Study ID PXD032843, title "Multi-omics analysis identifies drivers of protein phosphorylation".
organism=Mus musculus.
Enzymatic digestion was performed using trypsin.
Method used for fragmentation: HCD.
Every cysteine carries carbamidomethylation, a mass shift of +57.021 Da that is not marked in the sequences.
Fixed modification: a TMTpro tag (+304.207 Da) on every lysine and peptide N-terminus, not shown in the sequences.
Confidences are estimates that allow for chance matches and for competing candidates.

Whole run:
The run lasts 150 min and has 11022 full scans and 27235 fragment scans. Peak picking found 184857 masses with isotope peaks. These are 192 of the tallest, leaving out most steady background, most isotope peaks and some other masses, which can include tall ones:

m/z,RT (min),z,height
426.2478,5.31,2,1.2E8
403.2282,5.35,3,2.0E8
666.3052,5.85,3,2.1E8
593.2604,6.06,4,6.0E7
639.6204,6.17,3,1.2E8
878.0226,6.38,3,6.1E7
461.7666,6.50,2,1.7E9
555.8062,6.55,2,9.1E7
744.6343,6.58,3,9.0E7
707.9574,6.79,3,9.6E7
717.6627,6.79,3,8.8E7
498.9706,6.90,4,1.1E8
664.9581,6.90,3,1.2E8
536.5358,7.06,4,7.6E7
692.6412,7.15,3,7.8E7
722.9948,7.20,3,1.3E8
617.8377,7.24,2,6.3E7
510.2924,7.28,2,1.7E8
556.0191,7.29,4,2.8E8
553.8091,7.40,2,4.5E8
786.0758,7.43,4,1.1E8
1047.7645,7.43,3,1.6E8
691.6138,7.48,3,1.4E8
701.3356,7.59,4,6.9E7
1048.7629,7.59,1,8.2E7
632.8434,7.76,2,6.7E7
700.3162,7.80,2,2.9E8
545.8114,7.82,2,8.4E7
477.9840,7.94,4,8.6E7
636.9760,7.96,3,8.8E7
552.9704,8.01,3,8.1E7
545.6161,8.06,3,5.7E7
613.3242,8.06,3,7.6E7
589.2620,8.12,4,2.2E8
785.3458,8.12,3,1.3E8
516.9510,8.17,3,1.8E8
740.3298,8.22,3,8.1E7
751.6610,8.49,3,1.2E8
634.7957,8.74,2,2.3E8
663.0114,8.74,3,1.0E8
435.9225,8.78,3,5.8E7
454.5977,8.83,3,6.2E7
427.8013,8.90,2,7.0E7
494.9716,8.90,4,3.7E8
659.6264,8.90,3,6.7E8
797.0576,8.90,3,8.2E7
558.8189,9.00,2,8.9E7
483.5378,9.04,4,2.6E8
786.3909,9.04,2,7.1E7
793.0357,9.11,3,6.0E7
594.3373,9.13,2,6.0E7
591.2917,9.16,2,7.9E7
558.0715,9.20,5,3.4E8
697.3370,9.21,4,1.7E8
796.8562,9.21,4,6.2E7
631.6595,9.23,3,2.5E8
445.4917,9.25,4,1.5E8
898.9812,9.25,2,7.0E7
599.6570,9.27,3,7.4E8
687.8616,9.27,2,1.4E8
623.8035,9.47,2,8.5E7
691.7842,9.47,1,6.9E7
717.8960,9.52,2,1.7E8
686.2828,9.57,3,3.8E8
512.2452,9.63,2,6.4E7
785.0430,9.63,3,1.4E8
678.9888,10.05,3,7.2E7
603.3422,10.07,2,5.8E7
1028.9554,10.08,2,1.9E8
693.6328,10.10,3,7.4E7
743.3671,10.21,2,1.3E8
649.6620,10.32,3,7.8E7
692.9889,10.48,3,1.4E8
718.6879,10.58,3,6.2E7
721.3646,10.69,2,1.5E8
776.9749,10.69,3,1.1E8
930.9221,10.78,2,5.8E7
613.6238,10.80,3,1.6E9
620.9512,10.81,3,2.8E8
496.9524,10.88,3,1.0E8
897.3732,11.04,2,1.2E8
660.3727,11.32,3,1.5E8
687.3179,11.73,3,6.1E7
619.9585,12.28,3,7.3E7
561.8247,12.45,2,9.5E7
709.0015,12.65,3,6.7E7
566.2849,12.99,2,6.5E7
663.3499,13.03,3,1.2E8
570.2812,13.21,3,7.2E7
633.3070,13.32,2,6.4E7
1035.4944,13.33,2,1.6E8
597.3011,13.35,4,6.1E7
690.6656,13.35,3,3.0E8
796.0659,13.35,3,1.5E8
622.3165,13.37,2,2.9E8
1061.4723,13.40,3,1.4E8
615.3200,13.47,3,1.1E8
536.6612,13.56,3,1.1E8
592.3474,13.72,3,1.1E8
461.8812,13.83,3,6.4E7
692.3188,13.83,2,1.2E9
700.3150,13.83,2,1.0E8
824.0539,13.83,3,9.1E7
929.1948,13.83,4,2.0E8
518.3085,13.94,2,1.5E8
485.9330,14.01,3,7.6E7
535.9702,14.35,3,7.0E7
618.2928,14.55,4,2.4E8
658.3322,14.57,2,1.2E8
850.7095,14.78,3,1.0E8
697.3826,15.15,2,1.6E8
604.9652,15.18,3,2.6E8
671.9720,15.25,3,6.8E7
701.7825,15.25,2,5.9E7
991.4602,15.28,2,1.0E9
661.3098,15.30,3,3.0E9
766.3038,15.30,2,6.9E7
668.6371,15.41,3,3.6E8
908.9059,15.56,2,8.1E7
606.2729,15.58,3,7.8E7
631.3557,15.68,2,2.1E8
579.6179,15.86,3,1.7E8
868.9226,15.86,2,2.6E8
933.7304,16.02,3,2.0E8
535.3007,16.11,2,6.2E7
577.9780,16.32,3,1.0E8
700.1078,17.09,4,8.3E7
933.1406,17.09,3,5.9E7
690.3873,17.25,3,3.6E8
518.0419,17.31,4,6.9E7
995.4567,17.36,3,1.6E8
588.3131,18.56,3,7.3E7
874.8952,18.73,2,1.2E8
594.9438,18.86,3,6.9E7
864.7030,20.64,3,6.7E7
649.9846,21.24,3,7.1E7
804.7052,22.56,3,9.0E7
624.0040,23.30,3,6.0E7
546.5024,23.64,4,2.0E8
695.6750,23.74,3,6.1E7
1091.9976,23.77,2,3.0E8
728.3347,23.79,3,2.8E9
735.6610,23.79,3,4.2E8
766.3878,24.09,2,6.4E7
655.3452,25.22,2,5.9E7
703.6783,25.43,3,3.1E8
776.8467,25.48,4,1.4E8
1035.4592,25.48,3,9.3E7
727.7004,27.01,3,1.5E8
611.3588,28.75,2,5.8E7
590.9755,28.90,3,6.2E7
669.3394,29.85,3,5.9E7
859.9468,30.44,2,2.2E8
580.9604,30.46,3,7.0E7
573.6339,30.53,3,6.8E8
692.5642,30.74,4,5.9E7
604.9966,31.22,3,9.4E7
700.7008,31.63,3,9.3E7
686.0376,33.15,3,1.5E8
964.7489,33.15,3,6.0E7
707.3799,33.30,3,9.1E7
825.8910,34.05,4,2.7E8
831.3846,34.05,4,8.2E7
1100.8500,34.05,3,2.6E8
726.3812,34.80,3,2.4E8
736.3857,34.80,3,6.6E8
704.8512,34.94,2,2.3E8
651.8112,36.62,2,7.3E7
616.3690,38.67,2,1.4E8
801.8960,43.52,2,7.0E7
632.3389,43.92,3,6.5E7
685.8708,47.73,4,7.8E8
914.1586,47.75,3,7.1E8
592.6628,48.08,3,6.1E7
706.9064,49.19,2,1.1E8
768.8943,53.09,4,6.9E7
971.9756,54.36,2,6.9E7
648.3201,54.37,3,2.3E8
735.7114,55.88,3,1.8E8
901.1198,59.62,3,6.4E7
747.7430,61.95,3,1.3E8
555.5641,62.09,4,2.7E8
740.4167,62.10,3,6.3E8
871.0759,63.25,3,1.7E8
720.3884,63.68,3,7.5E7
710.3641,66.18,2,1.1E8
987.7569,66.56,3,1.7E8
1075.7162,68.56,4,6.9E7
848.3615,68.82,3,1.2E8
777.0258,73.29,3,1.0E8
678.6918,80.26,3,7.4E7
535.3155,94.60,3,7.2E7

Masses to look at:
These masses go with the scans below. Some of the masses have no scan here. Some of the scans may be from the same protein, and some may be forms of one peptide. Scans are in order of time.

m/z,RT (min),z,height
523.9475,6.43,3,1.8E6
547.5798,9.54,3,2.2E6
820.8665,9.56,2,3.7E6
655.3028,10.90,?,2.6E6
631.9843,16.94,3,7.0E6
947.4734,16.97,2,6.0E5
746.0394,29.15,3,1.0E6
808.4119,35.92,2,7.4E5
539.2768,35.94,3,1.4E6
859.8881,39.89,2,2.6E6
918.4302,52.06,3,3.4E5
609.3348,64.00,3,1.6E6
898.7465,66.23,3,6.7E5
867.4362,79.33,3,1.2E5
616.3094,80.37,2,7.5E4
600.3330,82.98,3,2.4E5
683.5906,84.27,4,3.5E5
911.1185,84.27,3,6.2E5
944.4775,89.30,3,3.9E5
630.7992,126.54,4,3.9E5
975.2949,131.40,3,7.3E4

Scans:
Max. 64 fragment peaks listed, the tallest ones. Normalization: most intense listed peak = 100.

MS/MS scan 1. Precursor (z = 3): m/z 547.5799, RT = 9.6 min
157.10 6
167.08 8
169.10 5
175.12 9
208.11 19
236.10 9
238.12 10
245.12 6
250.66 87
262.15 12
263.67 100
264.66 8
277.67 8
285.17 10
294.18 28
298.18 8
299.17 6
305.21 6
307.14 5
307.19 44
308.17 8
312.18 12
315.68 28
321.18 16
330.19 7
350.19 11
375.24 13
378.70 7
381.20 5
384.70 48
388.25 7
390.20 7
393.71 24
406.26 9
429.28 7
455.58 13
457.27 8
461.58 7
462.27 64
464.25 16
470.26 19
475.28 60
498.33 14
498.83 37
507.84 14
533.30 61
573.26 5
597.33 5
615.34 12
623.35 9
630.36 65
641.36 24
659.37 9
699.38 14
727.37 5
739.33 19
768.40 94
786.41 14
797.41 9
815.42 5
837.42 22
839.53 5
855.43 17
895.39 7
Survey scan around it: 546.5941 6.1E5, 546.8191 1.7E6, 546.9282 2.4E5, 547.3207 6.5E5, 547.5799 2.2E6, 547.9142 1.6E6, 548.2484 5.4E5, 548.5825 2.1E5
Peaks accounted for:
175.12  y1+
262.15  y2+
375.24  y3+
462.27  y4+
533.30  y5+
630.36  y6+
315.68  y6++
406.26  b1+
573.26  b2+
245.12  y2-NH3+
699.38  y7-H3PO4+
350.19  y7-H3PO4++
786.41  y8-H3PO4+
393.71  y8-H3PO4++
475.28  b2-H3PO4+
659.37  b4-H3PO4+
739.33  b4-H2O+
305.21  whole tag
Rank 1: TS[Phospho]PSSS[Phospho]PASLSR
Conf.: 95%
Close rivals: none
From: Choline-phosphate cytidylyltransferase A (Pcyt1a, P49586)

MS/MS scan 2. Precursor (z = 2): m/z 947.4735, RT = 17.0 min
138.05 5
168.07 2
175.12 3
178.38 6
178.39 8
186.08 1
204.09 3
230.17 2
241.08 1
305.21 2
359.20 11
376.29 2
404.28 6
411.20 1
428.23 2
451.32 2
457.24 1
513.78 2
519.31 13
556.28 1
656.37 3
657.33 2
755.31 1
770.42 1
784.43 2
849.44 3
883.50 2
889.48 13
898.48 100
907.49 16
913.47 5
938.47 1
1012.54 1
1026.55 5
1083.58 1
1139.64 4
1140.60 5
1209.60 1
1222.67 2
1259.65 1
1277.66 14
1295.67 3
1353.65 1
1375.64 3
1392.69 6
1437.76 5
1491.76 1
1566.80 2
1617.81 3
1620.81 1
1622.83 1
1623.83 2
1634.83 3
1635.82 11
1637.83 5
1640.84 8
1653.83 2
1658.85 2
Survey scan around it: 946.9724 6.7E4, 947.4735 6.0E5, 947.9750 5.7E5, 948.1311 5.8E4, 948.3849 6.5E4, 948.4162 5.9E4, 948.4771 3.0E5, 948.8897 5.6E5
Peaks accounted for:
175.12  y1+
359.20  y3+
755.31  y6+
1375.64  y12+
404.28  b1+
519.31  b2+
656.37  b3+
784.43  b5+
913.47  b6+
1026.55  b7+
513.78  b7++
1139.64  b8+
428.23  y4-H3PO4+
556.28  y5-H3PO4+
657.33  y6-H3PO4+
770.42  y7-H3PO4+
883.50  y8-H3PO4+
1012.54  y9-H3PO4+
1083.58  y10-H3PO4+
1140.60  y11-H3PO4+
1277.66  y12-H3PO4+
1392.69  y13-H3PO4+
1222.67  b9-H2O+
1437.76  b11-H3PO4+
376.29  a1+
898.48  prec-H3PO4++
938.47  prec-H2O++
305.21  whole tag
Rank 1: VDHGAEIITQS[Phospho]PSR
Conf.: 98%
Close rivals: none
From: Microtubule-associated protein 2 (Map2, P20357)

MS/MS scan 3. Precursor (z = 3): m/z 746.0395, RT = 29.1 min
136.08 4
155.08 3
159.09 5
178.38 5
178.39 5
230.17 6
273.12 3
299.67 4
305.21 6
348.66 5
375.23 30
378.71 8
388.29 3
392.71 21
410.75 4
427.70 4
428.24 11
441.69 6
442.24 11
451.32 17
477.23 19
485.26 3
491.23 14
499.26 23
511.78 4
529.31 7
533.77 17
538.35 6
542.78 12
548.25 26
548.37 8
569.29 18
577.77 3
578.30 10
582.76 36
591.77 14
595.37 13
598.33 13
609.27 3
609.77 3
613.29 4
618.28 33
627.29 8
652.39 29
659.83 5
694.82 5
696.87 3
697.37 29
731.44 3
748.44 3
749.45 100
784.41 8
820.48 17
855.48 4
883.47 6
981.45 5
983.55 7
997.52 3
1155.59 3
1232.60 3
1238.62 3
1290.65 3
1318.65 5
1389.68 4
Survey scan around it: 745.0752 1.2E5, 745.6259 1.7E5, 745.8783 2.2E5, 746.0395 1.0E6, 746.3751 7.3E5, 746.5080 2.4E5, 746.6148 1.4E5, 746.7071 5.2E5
Peaks accounted for:
451.32  y1+
538.35  y2+
595.37  y3+
652.39  y4+
749.45  y5+
375.23  y5++
820.48  y6+
410.75  y6++
983.55  y7+
529.31  b2+
348.66  b3++
441.69  b4++
981.45  b5+
491.23  b5++
548.25  b6++
591.77  b7++
627.29  b8++
731.44  y5-H2O+
1238.62  y10-NH3+
598.33  b3-H3PO4+
299.67  b3-H3PO4++
784.41  b4-H3PO4+
392.71  b4-H3PO4++
883.47  b5-H3PO4+
442.24  b5-H3PO4++
997.52  b6-H3PO4+
499.26  b6-H3PO4++
542.78  b7-H3PO4++
582.76  b7-H2O++
1155.59  b8-H3PO4+
578.30  b8-H3PO4++
618.28  b8-H2O++
1318.65  b9-H3PO4+
659.83  b9-H3PO4++
1389.68  b10-H3PO4+
155.08  internal-PG
273.12  internal-NSA
136.08  imm. Y
159.09  imm. W
305.21  whole tag
Rank 1: SHS[Phospho]WVNSAYAPGGSK
Conf.: 65%
Close rivals: S[Phospho]HSWVNSAYAPGGSK (35%)
The peaks do not settle the modification site.
From: Dedicator of cytokinesis protein 6 (Dock6, Q8VDR9)

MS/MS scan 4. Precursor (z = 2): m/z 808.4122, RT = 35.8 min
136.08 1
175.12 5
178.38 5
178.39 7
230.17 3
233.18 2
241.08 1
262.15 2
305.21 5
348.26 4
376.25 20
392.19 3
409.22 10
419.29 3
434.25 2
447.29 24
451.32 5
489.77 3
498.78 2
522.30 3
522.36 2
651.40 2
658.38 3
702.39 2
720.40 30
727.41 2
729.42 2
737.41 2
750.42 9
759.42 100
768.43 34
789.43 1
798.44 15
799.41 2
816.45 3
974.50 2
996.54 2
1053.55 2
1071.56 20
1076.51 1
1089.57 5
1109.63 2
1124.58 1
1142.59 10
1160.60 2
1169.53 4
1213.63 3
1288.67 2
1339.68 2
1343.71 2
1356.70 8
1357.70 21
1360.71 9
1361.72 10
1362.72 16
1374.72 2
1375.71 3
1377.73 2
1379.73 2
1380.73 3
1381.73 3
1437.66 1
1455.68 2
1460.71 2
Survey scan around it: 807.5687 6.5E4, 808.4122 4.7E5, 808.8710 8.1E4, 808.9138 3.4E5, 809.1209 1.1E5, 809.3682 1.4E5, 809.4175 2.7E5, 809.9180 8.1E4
Peaks accounted for:
175.12  y1+
262.15  y2+
409.22  y3+
522.30  y4+
720.40  y6+
1169.53  y11+
376.25  b1+
447.29  b2+
658.38  b5+
729.42  b6+
392.19  y3-NH3+
702.39  y6-H2O+
789.43  y7-H3PO4+
974.50  y10-H3PO4+
1071.56  y11-H3PO4+
1142.59  y12-H3PO4+
798.44  b7-H3PO4+
996.54  b9-H3PO4+
1076.51  b9-H2O+
1109.63  b10-H3PO4+
348.26  a1+
419.29  a2+
759.42  prec-H3PO4++
799.41  prec-H2O++
305.21  whole tag
Rank 1: AAPGGAS[Phospho]PTIFSR
Conf.: 98%
Close rivals: none
From: Adenosine 5'-monophosphoramidase HINT2 (Hint2, Q9D0S9)

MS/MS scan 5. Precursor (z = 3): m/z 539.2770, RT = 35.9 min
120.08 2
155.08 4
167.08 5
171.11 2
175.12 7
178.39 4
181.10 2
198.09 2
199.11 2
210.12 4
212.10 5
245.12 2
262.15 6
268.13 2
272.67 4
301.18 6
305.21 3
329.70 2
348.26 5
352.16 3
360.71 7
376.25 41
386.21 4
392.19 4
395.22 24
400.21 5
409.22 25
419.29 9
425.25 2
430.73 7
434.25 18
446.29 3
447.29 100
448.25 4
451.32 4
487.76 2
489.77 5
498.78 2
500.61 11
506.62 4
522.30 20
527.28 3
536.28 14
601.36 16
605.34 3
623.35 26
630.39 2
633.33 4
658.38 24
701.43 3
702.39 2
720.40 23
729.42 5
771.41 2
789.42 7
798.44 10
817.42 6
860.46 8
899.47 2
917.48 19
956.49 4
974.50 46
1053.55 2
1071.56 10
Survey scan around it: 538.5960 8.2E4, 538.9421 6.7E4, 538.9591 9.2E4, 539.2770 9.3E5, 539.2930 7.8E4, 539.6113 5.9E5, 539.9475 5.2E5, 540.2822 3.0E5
Same neutral mass as scan 4, in a different charge state and at about the same time. The peaks in common include scan 4's b2+, b5+, b6+, y1+, y2+, y3+, y4+ and y6+.
Peaks accounted for:
175.12  y1+
262.15  y2+
409.22  y3+
522.30  y4+
623.35  y5+
720.40  y6+
360.71  y6++
376.25  b1+
447.29  b2+
601.36  b4+
658.38  b5+
729.42  b6+
245.12  y2-NH3+
392.19  y3-NH3+
605.34  y5-H2O+
702.39  y6-H2O+
789.42  y7-H3PO4+
395.22  y7-H3PO4++
860.46  y8-H3PO4+
430.73  y8-H3PO4++
917.48  y9-H3PO4+
974.50  y10-H3PO4+
487.76  y10-H3PO4++
1071.56  y11-H3PO4+
536.28  y11-H3PO4++
798.44  b7-H3PO4+
348.26  a1+
419.29  a2+
630.39  a5+
701.43  a6+
506.62  prec-H3PO4+++
155.08  internal-PG
171.11  internal-PT-CO
181.10  internal-PT-H2O
199.11  internal-PT
212.10  internal-PGG
120.08  imm. F
305.21  whole tag
Rank 1: AAPGGAS[Phospho]PTIFSR
Conf.: 99%
Close rivals: none
From: Adenosine 5'-monophosphoramidase HINT2 (Hint2, Q9D0S9)

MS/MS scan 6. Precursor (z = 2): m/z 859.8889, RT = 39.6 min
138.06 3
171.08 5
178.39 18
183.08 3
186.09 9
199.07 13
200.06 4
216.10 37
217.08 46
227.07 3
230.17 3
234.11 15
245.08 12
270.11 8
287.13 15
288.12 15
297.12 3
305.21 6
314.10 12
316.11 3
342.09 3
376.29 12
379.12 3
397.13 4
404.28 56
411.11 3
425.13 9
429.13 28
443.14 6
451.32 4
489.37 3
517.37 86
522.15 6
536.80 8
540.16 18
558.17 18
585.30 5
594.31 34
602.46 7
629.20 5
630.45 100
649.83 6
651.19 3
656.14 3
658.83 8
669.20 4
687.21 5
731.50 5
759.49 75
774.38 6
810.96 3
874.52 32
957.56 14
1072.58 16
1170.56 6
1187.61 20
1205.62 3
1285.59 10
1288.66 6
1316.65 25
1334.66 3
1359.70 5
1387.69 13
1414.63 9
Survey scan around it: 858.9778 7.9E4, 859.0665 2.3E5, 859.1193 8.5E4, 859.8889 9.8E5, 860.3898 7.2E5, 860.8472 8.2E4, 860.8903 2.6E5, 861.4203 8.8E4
Peaks accounted for:
234.11  y2+
404.28  b1+
517.37  b2+
630.45  b3+
759.49  b4+
874.52  b5+
1170.56  b7+
1285.59  b8+
1414.63  b9+
216.10  y2-H2O+
217.08  y2-NH3+
287.13  y3-H2O+
288.12  y3-NH3+
957.56  b6-H3PO4+
1072.58  b7-H3PO4+
1187.61  b8-H3PO4+
1316.65  b9-H3PO4+
1387.69  b10-H3PO4+
376.29  a1+
489.37  a2+
602.46  a3+
731.50  a4+
186.09  internal-AN
227.07  internal-ED-H2O
245.08  internal-ED
316.11  internal-DEA
305.21  whole tag
Rank 1: VLIEDT[Phospho]DDEANT
Conf.: 99%
Close rivals: none
From: Solute carrier family 53 member 1 (Xpr1, Q9Z0U0)

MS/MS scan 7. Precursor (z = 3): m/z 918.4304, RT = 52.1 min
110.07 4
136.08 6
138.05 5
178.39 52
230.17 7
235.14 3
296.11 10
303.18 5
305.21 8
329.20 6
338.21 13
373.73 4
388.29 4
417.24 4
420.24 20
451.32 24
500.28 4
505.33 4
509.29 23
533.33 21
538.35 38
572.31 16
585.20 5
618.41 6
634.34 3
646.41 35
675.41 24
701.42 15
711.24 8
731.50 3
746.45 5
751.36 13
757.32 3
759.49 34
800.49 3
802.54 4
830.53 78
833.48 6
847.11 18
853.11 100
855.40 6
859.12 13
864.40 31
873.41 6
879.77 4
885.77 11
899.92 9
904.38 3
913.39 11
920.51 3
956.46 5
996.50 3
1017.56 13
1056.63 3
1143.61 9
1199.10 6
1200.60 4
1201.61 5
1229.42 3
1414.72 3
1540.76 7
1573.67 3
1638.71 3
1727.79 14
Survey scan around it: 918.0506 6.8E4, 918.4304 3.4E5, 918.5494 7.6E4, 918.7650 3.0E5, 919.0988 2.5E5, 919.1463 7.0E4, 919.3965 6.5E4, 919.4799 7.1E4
Peaks accounted for:
451.32  y1+
538.35  y2+
675.41  y3+
338.21  y3++
746.45  y4+
373.73  y4++
833.48  y5+
417.24  y5++
920.51  y6+
1017.56  y7+
509.29  y7++
420.24  b1+
533.33  b2+
646.41  b3+
759.49  b4+
830.53  b5+
1056.63  b7+
329.20  y3-H2O++
500.28  y7-H2O++
1143.61  y9-H3PO4+
572.31  y9-H3PO4++
757.32  y11-NH3++
913.39  y14-H3PO4++
1414.72  b10-H3PO4+
505.33  a2+
618.41  a3+
731.50  a4+
802.54  a5+
885.77  prec-H3PO4+++
110.07  imm. H
305.21  whole tag
Rank 1: DIILAPES[Phospho]CEGS[Phospho]PSSAHSK
Conf.: 99%
Close rivals: none
From: Lethal(2) giant larvae protein homolog 1 (Llgl1, Q80Y17)

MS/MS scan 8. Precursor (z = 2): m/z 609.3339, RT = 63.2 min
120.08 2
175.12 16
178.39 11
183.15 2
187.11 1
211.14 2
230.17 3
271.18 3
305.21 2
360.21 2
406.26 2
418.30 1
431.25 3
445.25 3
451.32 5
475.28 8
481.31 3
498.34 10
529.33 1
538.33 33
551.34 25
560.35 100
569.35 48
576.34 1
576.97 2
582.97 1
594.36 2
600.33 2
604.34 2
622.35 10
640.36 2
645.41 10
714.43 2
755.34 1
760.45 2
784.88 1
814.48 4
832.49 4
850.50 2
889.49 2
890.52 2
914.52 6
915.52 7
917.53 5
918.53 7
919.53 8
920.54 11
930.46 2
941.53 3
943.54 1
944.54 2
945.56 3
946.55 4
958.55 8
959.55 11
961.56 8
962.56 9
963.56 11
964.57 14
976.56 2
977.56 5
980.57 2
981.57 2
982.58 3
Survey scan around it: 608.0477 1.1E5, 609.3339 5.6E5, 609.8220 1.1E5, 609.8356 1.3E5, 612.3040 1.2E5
Peaks accounted for: nothing assigned
Rank 1: no peptide assigned

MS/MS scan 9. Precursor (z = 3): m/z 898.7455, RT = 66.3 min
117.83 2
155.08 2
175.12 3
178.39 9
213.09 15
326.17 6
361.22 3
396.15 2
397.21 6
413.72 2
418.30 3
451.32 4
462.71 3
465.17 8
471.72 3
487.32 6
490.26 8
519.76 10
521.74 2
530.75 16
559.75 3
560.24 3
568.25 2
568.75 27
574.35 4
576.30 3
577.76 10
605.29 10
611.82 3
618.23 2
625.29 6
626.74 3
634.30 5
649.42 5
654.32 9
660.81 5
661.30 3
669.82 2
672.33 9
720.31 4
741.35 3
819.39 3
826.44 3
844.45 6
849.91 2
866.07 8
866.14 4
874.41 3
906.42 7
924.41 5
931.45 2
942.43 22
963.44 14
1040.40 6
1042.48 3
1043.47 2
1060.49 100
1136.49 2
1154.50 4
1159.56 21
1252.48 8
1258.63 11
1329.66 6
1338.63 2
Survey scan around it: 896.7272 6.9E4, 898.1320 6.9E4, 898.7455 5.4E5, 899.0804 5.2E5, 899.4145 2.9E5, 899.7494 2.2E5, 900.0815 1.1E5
Peaks accounted for:
175.12  y1+
361.22  y3+
490.26  y4+
605.29  y5+
720.31  y6+
819.39  y7+
906.42  y8+
963.44  y9+
1060.49  y10+
530.75  y10++
1159.56  y11+
1258.63  y12+
1329.66  y13+
672.33  b3+
1040.40  b6+
1252.48  b8+
1042.48  y10-H2O+
1043.47  y10-NH3+
521.74  y10-H2O++
487.32  b2-H3PO4+
574.35  b3-H3PO4+
654.32  b3-H2O+
741.35  b4-H3PO4+
942.43  b6-H3PO4+
1154.50  b8-H3PO4+
1338.63  b10-H3PO4+
155.08  internal-PG
213.09  internal-PD
326.17  internal-PDL
397.21  internal-PDLA
Rank 1: S[Phospho]ISS[Phospho]SNPDLAVVPGSVDDEVSR
Conf.: 70%
Close rivals: S[Phospho]ISSS[Phospho]NPDLAVVPGSVDDEVSR (15%); SIS[Phospho]S[Phospho]SNPDLAVVPGSVDDEVSR (10%)
The peaks do not settle the modification site.
From: Dedicator of cytokinesis protein 6 (Dock6, Q8VDR9)

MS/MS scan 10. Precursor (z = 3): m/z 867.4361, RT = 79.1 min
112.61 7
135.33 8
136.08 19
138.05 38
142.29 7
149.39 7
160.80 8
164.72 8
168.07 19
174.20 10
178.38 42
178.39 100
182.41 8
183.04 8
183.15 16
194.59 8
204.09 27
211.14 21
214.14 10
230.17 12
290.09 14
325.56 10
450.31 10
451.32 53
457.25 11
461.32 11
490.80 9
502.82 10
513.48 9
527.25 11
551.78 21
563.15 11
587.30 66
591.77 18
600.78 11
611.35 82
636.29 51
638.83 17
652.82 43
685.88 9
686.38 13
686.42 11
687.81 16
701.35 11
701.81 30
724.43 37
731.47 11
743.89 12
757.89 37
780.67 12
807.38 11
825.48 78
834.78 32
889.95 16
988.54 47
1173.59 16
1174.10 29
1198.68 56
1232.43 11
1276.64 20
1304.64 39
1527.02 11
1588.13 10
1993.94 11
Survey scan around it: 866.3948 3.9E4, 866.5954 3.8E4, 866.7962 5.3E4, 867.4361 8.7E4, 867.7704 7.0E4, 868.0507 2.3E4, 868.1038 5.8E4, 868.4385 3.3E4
Peaks accounted for:
451.32  y1+
611.35  y2+
724.43  y3+
825.48  y4+
988.54  y5+
1198.68  y7+
461.32  b1+
686.42  b3+
600.78  b7++
636.29  b8++
701.81  b9++
527.25  b6-H2O++
551.78  b7-H3PO4++
591.77  b7-H2O++
1173.59  b8-H3PO4+
587.30  b8-H3PO4++
1304.64  b9-H3PO4+
652.82  b9-H3PO4++
701.35  b10-H3PO4++
757.89  b11-H3PO4++
889.95  b13-H3PO4++
834.78  prec-H3PO4+++
183.15  internal-PL-CO
211.14  internal-PL
136.08  imm. Y
Rank 1: RQPSMS[Phospho]EAMPLYTLCK
Conf.: 80%
Close rivals: RQPS[Phospho]MSEAMPLYTLCK (20%)
The peaks do not settle the modification site.
From: RNA polymerase II subunit A C-terminal domain phosphatase (Ctdp1, Q7TSG2)

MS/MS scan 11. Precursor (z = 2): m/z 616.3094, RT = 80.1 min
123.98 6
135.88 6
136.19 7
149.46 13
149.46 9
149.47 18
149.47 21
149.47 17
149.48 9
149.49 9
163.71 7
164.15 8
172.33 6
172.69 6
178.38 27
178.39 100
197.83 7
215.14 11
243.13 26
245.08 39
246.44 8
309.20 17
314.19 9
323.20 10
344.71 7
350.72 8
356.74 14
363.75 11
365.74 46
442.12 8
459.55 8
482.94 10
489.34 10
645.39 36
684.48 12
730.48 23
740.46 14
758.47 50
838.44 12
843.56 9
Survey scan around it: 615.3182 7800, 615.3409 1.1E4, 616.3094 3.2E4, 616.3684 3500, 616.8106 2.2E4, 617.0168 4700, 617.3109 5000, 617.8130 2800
Peaks accounted for: nothing assigned
Rank 1: not identified

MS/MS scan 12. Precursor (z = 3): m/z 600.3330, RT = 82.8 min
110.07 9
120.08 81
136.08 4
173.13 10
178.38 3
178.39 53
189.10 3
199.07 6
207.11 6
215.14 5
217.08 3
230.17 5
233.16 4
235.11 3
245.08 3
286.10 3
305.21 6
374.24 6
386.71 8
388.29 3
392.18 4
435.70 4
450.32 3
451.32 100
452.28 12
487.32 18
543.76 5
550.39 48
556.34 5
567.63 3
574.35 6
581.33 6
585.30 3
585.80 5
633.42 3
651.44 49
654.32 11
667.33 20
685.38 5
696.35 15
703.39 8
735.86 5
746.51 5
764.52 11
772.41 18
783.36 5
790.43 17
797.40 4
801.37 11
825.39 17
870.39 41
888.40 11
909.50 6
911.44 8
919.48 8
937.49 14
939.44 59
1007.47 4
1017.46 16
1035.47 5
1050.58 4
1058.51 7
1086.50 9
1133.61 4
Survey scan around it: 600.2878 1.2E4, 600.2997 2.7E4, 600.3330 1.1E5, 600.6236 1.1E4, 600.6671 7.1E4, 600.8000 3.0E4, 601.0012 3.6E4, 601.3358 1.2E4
Peaks accounted for:
451.32  y1+
550.39  y2+
651.44  y3+
764.52  y4+
585.30  b2+
801.37  b4+
888.40  b5+
1035.47  b6+
633.42  y3-H2O+
746.51  y4-H2O+
487.32  b2-H3PO4+
574.35  b3-H3PO4+
654.32  b3-H2O+
703.39  b4-H3PO4+
783.36  b4-H2O+
790.43  b5-H3PO4+
870.39  b5-H2O+
937.49  b6-H3PO4+
1017.46  b6-H2O+
1050.58  b7-H3PO4+
1007.47  a6+
199.07  internal-SE-H2O
207.11  internal-SF-CO
215.14  internal-LT
217.08  internal-SE
235.11  internal-SF
120.08  imm. F
305.21  whole tag
Rank 1: S[Phospho]ISESFLTVK
Conf.: 98%
Close rivals: none
From: Protein phosphatase Slingshot homolog 2 (Ssh2, Q5SW75)

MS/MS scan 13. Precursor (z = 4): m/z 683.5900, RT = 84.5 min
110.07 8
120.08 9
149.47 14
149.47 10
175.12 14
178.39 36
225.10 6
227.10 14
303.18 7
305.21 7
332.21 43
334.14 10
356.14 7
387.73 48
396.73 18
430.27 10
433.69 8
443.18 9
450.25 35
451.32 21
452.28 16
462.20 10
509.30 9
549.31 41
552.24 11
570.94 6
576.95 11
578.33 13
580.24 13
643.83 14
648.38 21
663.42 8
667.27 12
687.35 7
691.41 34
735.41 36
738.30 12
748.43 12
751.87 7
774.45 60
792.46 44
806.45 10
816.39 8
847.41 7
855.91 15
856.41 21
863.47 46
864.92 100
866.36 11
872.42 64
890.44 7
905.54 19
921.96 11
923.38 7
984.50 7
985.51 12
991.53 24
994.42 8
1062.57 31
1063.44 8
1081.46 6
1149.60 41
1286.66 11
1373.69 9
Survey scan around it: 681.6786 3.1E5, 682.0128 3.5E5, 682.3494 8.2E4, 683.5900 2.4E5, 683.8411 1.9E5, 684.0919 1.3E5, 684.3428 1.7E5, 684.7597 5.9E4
Peaks accounted for:
175.12  y1+
303.18  y2+
450.25  y3+
549.31  y4+
648.38  y5+
735.41  y6+
806.45  y7+
863.47  y8+
991.53  y9+
1062.57  y10+
1149.60  y11+
1286.66  y12+
643.83  y12++
1373.69  y13+
687.35  y13++
751.87  y14++
816.39  y15++
864.92  y16++
576.95  y16+++
452.28  b1+
509.30  b2+
890.44  b5+
855.91  y16-H2O++
856.41  y16-NH3++
578.33  b3-H3PO4+
691.41  b4-H3PO4+
792.46  b5-H3PO4+
872.42  b5-H2O+
905.54  b6-H3PO4+
985.51  b6-H2O+
225.10  internal-SH
227.10  internal-PE
356.14  internal-PEE
443.18  internal-PEES
580.24  internal-PEESH
667.27  internal-PEESHS
110.07  imm. H
120.08  imm. F
305.21  whole tag
Rank 1: FGS[Phospho]LTLPEESHSAQGASVVFQR
Conf.: 99%
Close rivals: none
From: Regulator of microtubule dynamics protein 2 (Rmdn2, Q8BSE0)

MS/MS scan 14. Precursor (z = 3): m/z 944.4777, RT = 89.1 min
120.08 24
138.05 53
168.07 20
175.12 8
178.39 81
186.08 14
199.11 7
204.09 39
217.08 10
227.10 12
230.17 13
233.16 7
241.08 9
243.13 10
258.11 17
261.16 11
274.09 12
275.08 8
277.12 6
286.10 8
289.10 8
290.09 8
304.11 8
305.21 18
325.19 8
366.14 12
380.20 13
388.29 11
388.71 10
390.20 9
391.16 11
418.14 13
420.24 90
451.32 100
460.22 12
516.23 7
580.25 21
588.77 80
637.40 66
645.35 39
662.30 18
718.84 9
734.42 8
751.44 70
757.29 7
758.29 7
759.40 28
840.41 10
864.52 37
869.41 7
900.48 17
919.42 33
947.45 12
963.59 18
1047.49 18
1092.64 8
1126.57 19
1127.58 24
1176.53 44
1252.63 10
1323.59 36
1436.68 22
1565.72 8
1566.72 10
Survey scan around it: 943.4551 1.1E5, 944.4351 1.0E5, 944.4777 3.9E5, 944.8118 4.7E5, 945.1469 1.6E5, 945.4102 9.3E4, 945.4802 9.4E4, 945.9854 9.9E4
Peaks accounted for:
451.32  y1+
637.40  y2+
751.44  y3+
864.52  y4+
963.59  y5+
1092.64  y6+
420.24  b1+
645.35  b3+
759.40  b4+
919.42  b5+
1047.49  b6+
1176.53  b7+
1323.59  b8+
1436.68  b9+
1565.72  b10+
734.42  y3-NH3+
217.08  internal-ES
233.16  internal-FL-CO
243.13  internal-LE
258.11  internal-QE
261.16  internal-FL
275.08  internal-NC
277.12  internal-EF
286.10  internal-ESS-H2O
289.10  internal-CQ
304.11  internal-ESS
390.20  internal-EFL
418.14  internal-CQE
757.29  internal-PQNCQE
120.08  imm. F
305.21  whole tag
1566.72  b10+ 13C
Rank 1: DPQNCQEFLESSEVINWK
Conf.: 99%
Close rivals: none
From: Glycine N-acyltransferase (Glyat, Q91XE0)

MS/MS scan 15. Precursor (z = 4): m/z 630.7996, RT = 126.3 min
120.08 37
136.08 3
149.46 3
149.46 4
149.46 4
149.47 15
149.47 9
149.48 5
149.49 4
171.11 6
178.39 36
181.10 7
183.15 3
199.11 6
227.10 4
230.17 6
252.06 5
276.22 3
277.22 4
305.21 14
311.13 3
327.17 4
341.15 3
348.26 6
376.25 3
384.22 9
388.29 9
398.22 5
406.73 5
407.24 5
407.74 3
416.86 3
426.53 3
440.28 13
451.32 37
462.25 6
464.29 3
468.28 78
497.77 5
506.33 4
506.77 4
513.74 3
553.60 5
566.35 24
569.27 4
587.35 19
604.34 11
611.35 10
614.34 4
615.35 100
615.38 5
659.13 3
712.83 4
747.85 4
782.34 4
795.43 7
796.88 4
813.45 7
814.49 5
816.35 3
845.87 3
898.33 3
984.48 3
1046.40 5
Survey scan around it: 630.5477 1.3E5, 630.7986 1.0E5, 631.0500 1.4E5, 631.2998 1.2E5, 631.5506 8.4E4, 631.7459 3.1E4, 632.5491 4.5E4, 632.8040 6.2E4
Peaks accounted for: nothing assigned
Rank 1: unknown

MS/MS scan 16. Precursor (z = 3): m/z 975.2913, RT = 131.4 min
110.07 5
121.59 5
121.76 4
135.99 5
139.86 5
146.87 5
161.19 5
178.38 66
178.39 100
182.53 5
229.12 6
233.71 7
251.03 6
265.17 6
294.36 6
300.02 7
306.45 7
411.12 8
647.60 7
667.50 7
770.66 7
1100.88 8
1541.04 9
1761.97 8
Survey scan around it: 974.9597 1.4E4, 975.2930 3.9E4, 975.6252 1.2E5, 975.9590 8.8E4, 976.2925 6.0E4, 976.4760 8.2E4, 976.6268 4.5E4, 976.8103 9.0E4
Peaks accounted for: nothing assigned
Rank 1: none found

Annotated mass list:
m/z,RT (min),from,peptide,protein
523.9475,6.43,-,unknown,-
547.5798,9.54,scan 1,TS[Phospho]PSSS[Phospho]PASLSR,Pcyt1a
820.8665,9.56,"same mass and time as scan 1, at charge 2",TS[Phospho]PSSS[Phospho]PASLSR,Pcyt1a
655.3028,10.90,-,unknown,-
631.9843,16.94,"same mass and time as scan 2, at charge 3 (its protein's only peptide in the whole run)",VDHGAEIITQS[Phospho]PSR,Map2 (rests on one peptide)
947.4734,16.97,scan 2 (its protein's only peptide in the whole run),VDHGAEIITQS[Phospho]PSR,Map2 (rests on one peptide)
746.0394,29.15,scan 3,SHS[Phospho]WVNSAYAPGGSK (site uncertain),Dock6
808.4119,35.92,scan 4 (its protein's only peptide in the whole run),AAPGGAS[Phospho]PTIFSR,Hint2 (rests on one peptide)
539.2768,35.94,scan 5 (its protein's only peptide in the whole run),AAPGGAS[Phospho]PTIFSR,Hint2 (rests on one peptide)
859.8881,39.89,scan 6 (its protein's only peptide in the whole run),VLIEDT[Phospho]DDEANT,Xpr1 (rests on one peptide)
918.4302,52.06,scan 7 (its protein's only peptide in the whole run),DIILAPES[Phospho]CEGS[Phospho]PSSAHSK,Llgl1 (rests on one peptide)
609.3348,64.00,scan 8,unknown,-
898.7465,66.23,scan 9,S[Phospho]ISS[Phospho]SNPDLAVVPGSVDDEVSR (site uncertain),Dock6
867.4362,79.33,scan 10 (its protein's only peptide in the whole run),RQPSMS[Phospho]EAMPLYTLCK (site uncertain),Ctdp1 (rests on one peptide)
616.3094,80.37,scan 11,unknown,-
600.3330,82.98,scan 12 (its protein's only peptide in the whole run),S[Phospho]ISESFLTVK,Ssh2 (rests on one peptide)
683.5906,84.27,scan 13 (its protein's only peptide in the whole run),FGS[Phospho]LTLPEESHSAQGASVVFQR,Rmdn2 (rests on one peptide)
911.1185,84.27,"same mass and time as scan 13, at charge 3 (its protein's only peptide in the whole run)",FGS[Phospho]LTLPEESHSAQGASVVFQR,Rmdn2 (rests on one peptide)
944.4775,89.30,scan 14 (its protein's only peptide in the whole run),DPQNCQEFLESSEVINWK,Glyat (rests on one peptide)
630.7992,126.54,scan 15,unknown,-
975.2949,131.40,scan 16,unknown,-

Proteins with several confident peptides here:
- Scans 3 and 9: 2 peptides of Dedicator of cytokinesis protein 6 (Dock6, Q8VDR9). These scans cover residues 878-899 and 909-923 of its 2080 residues.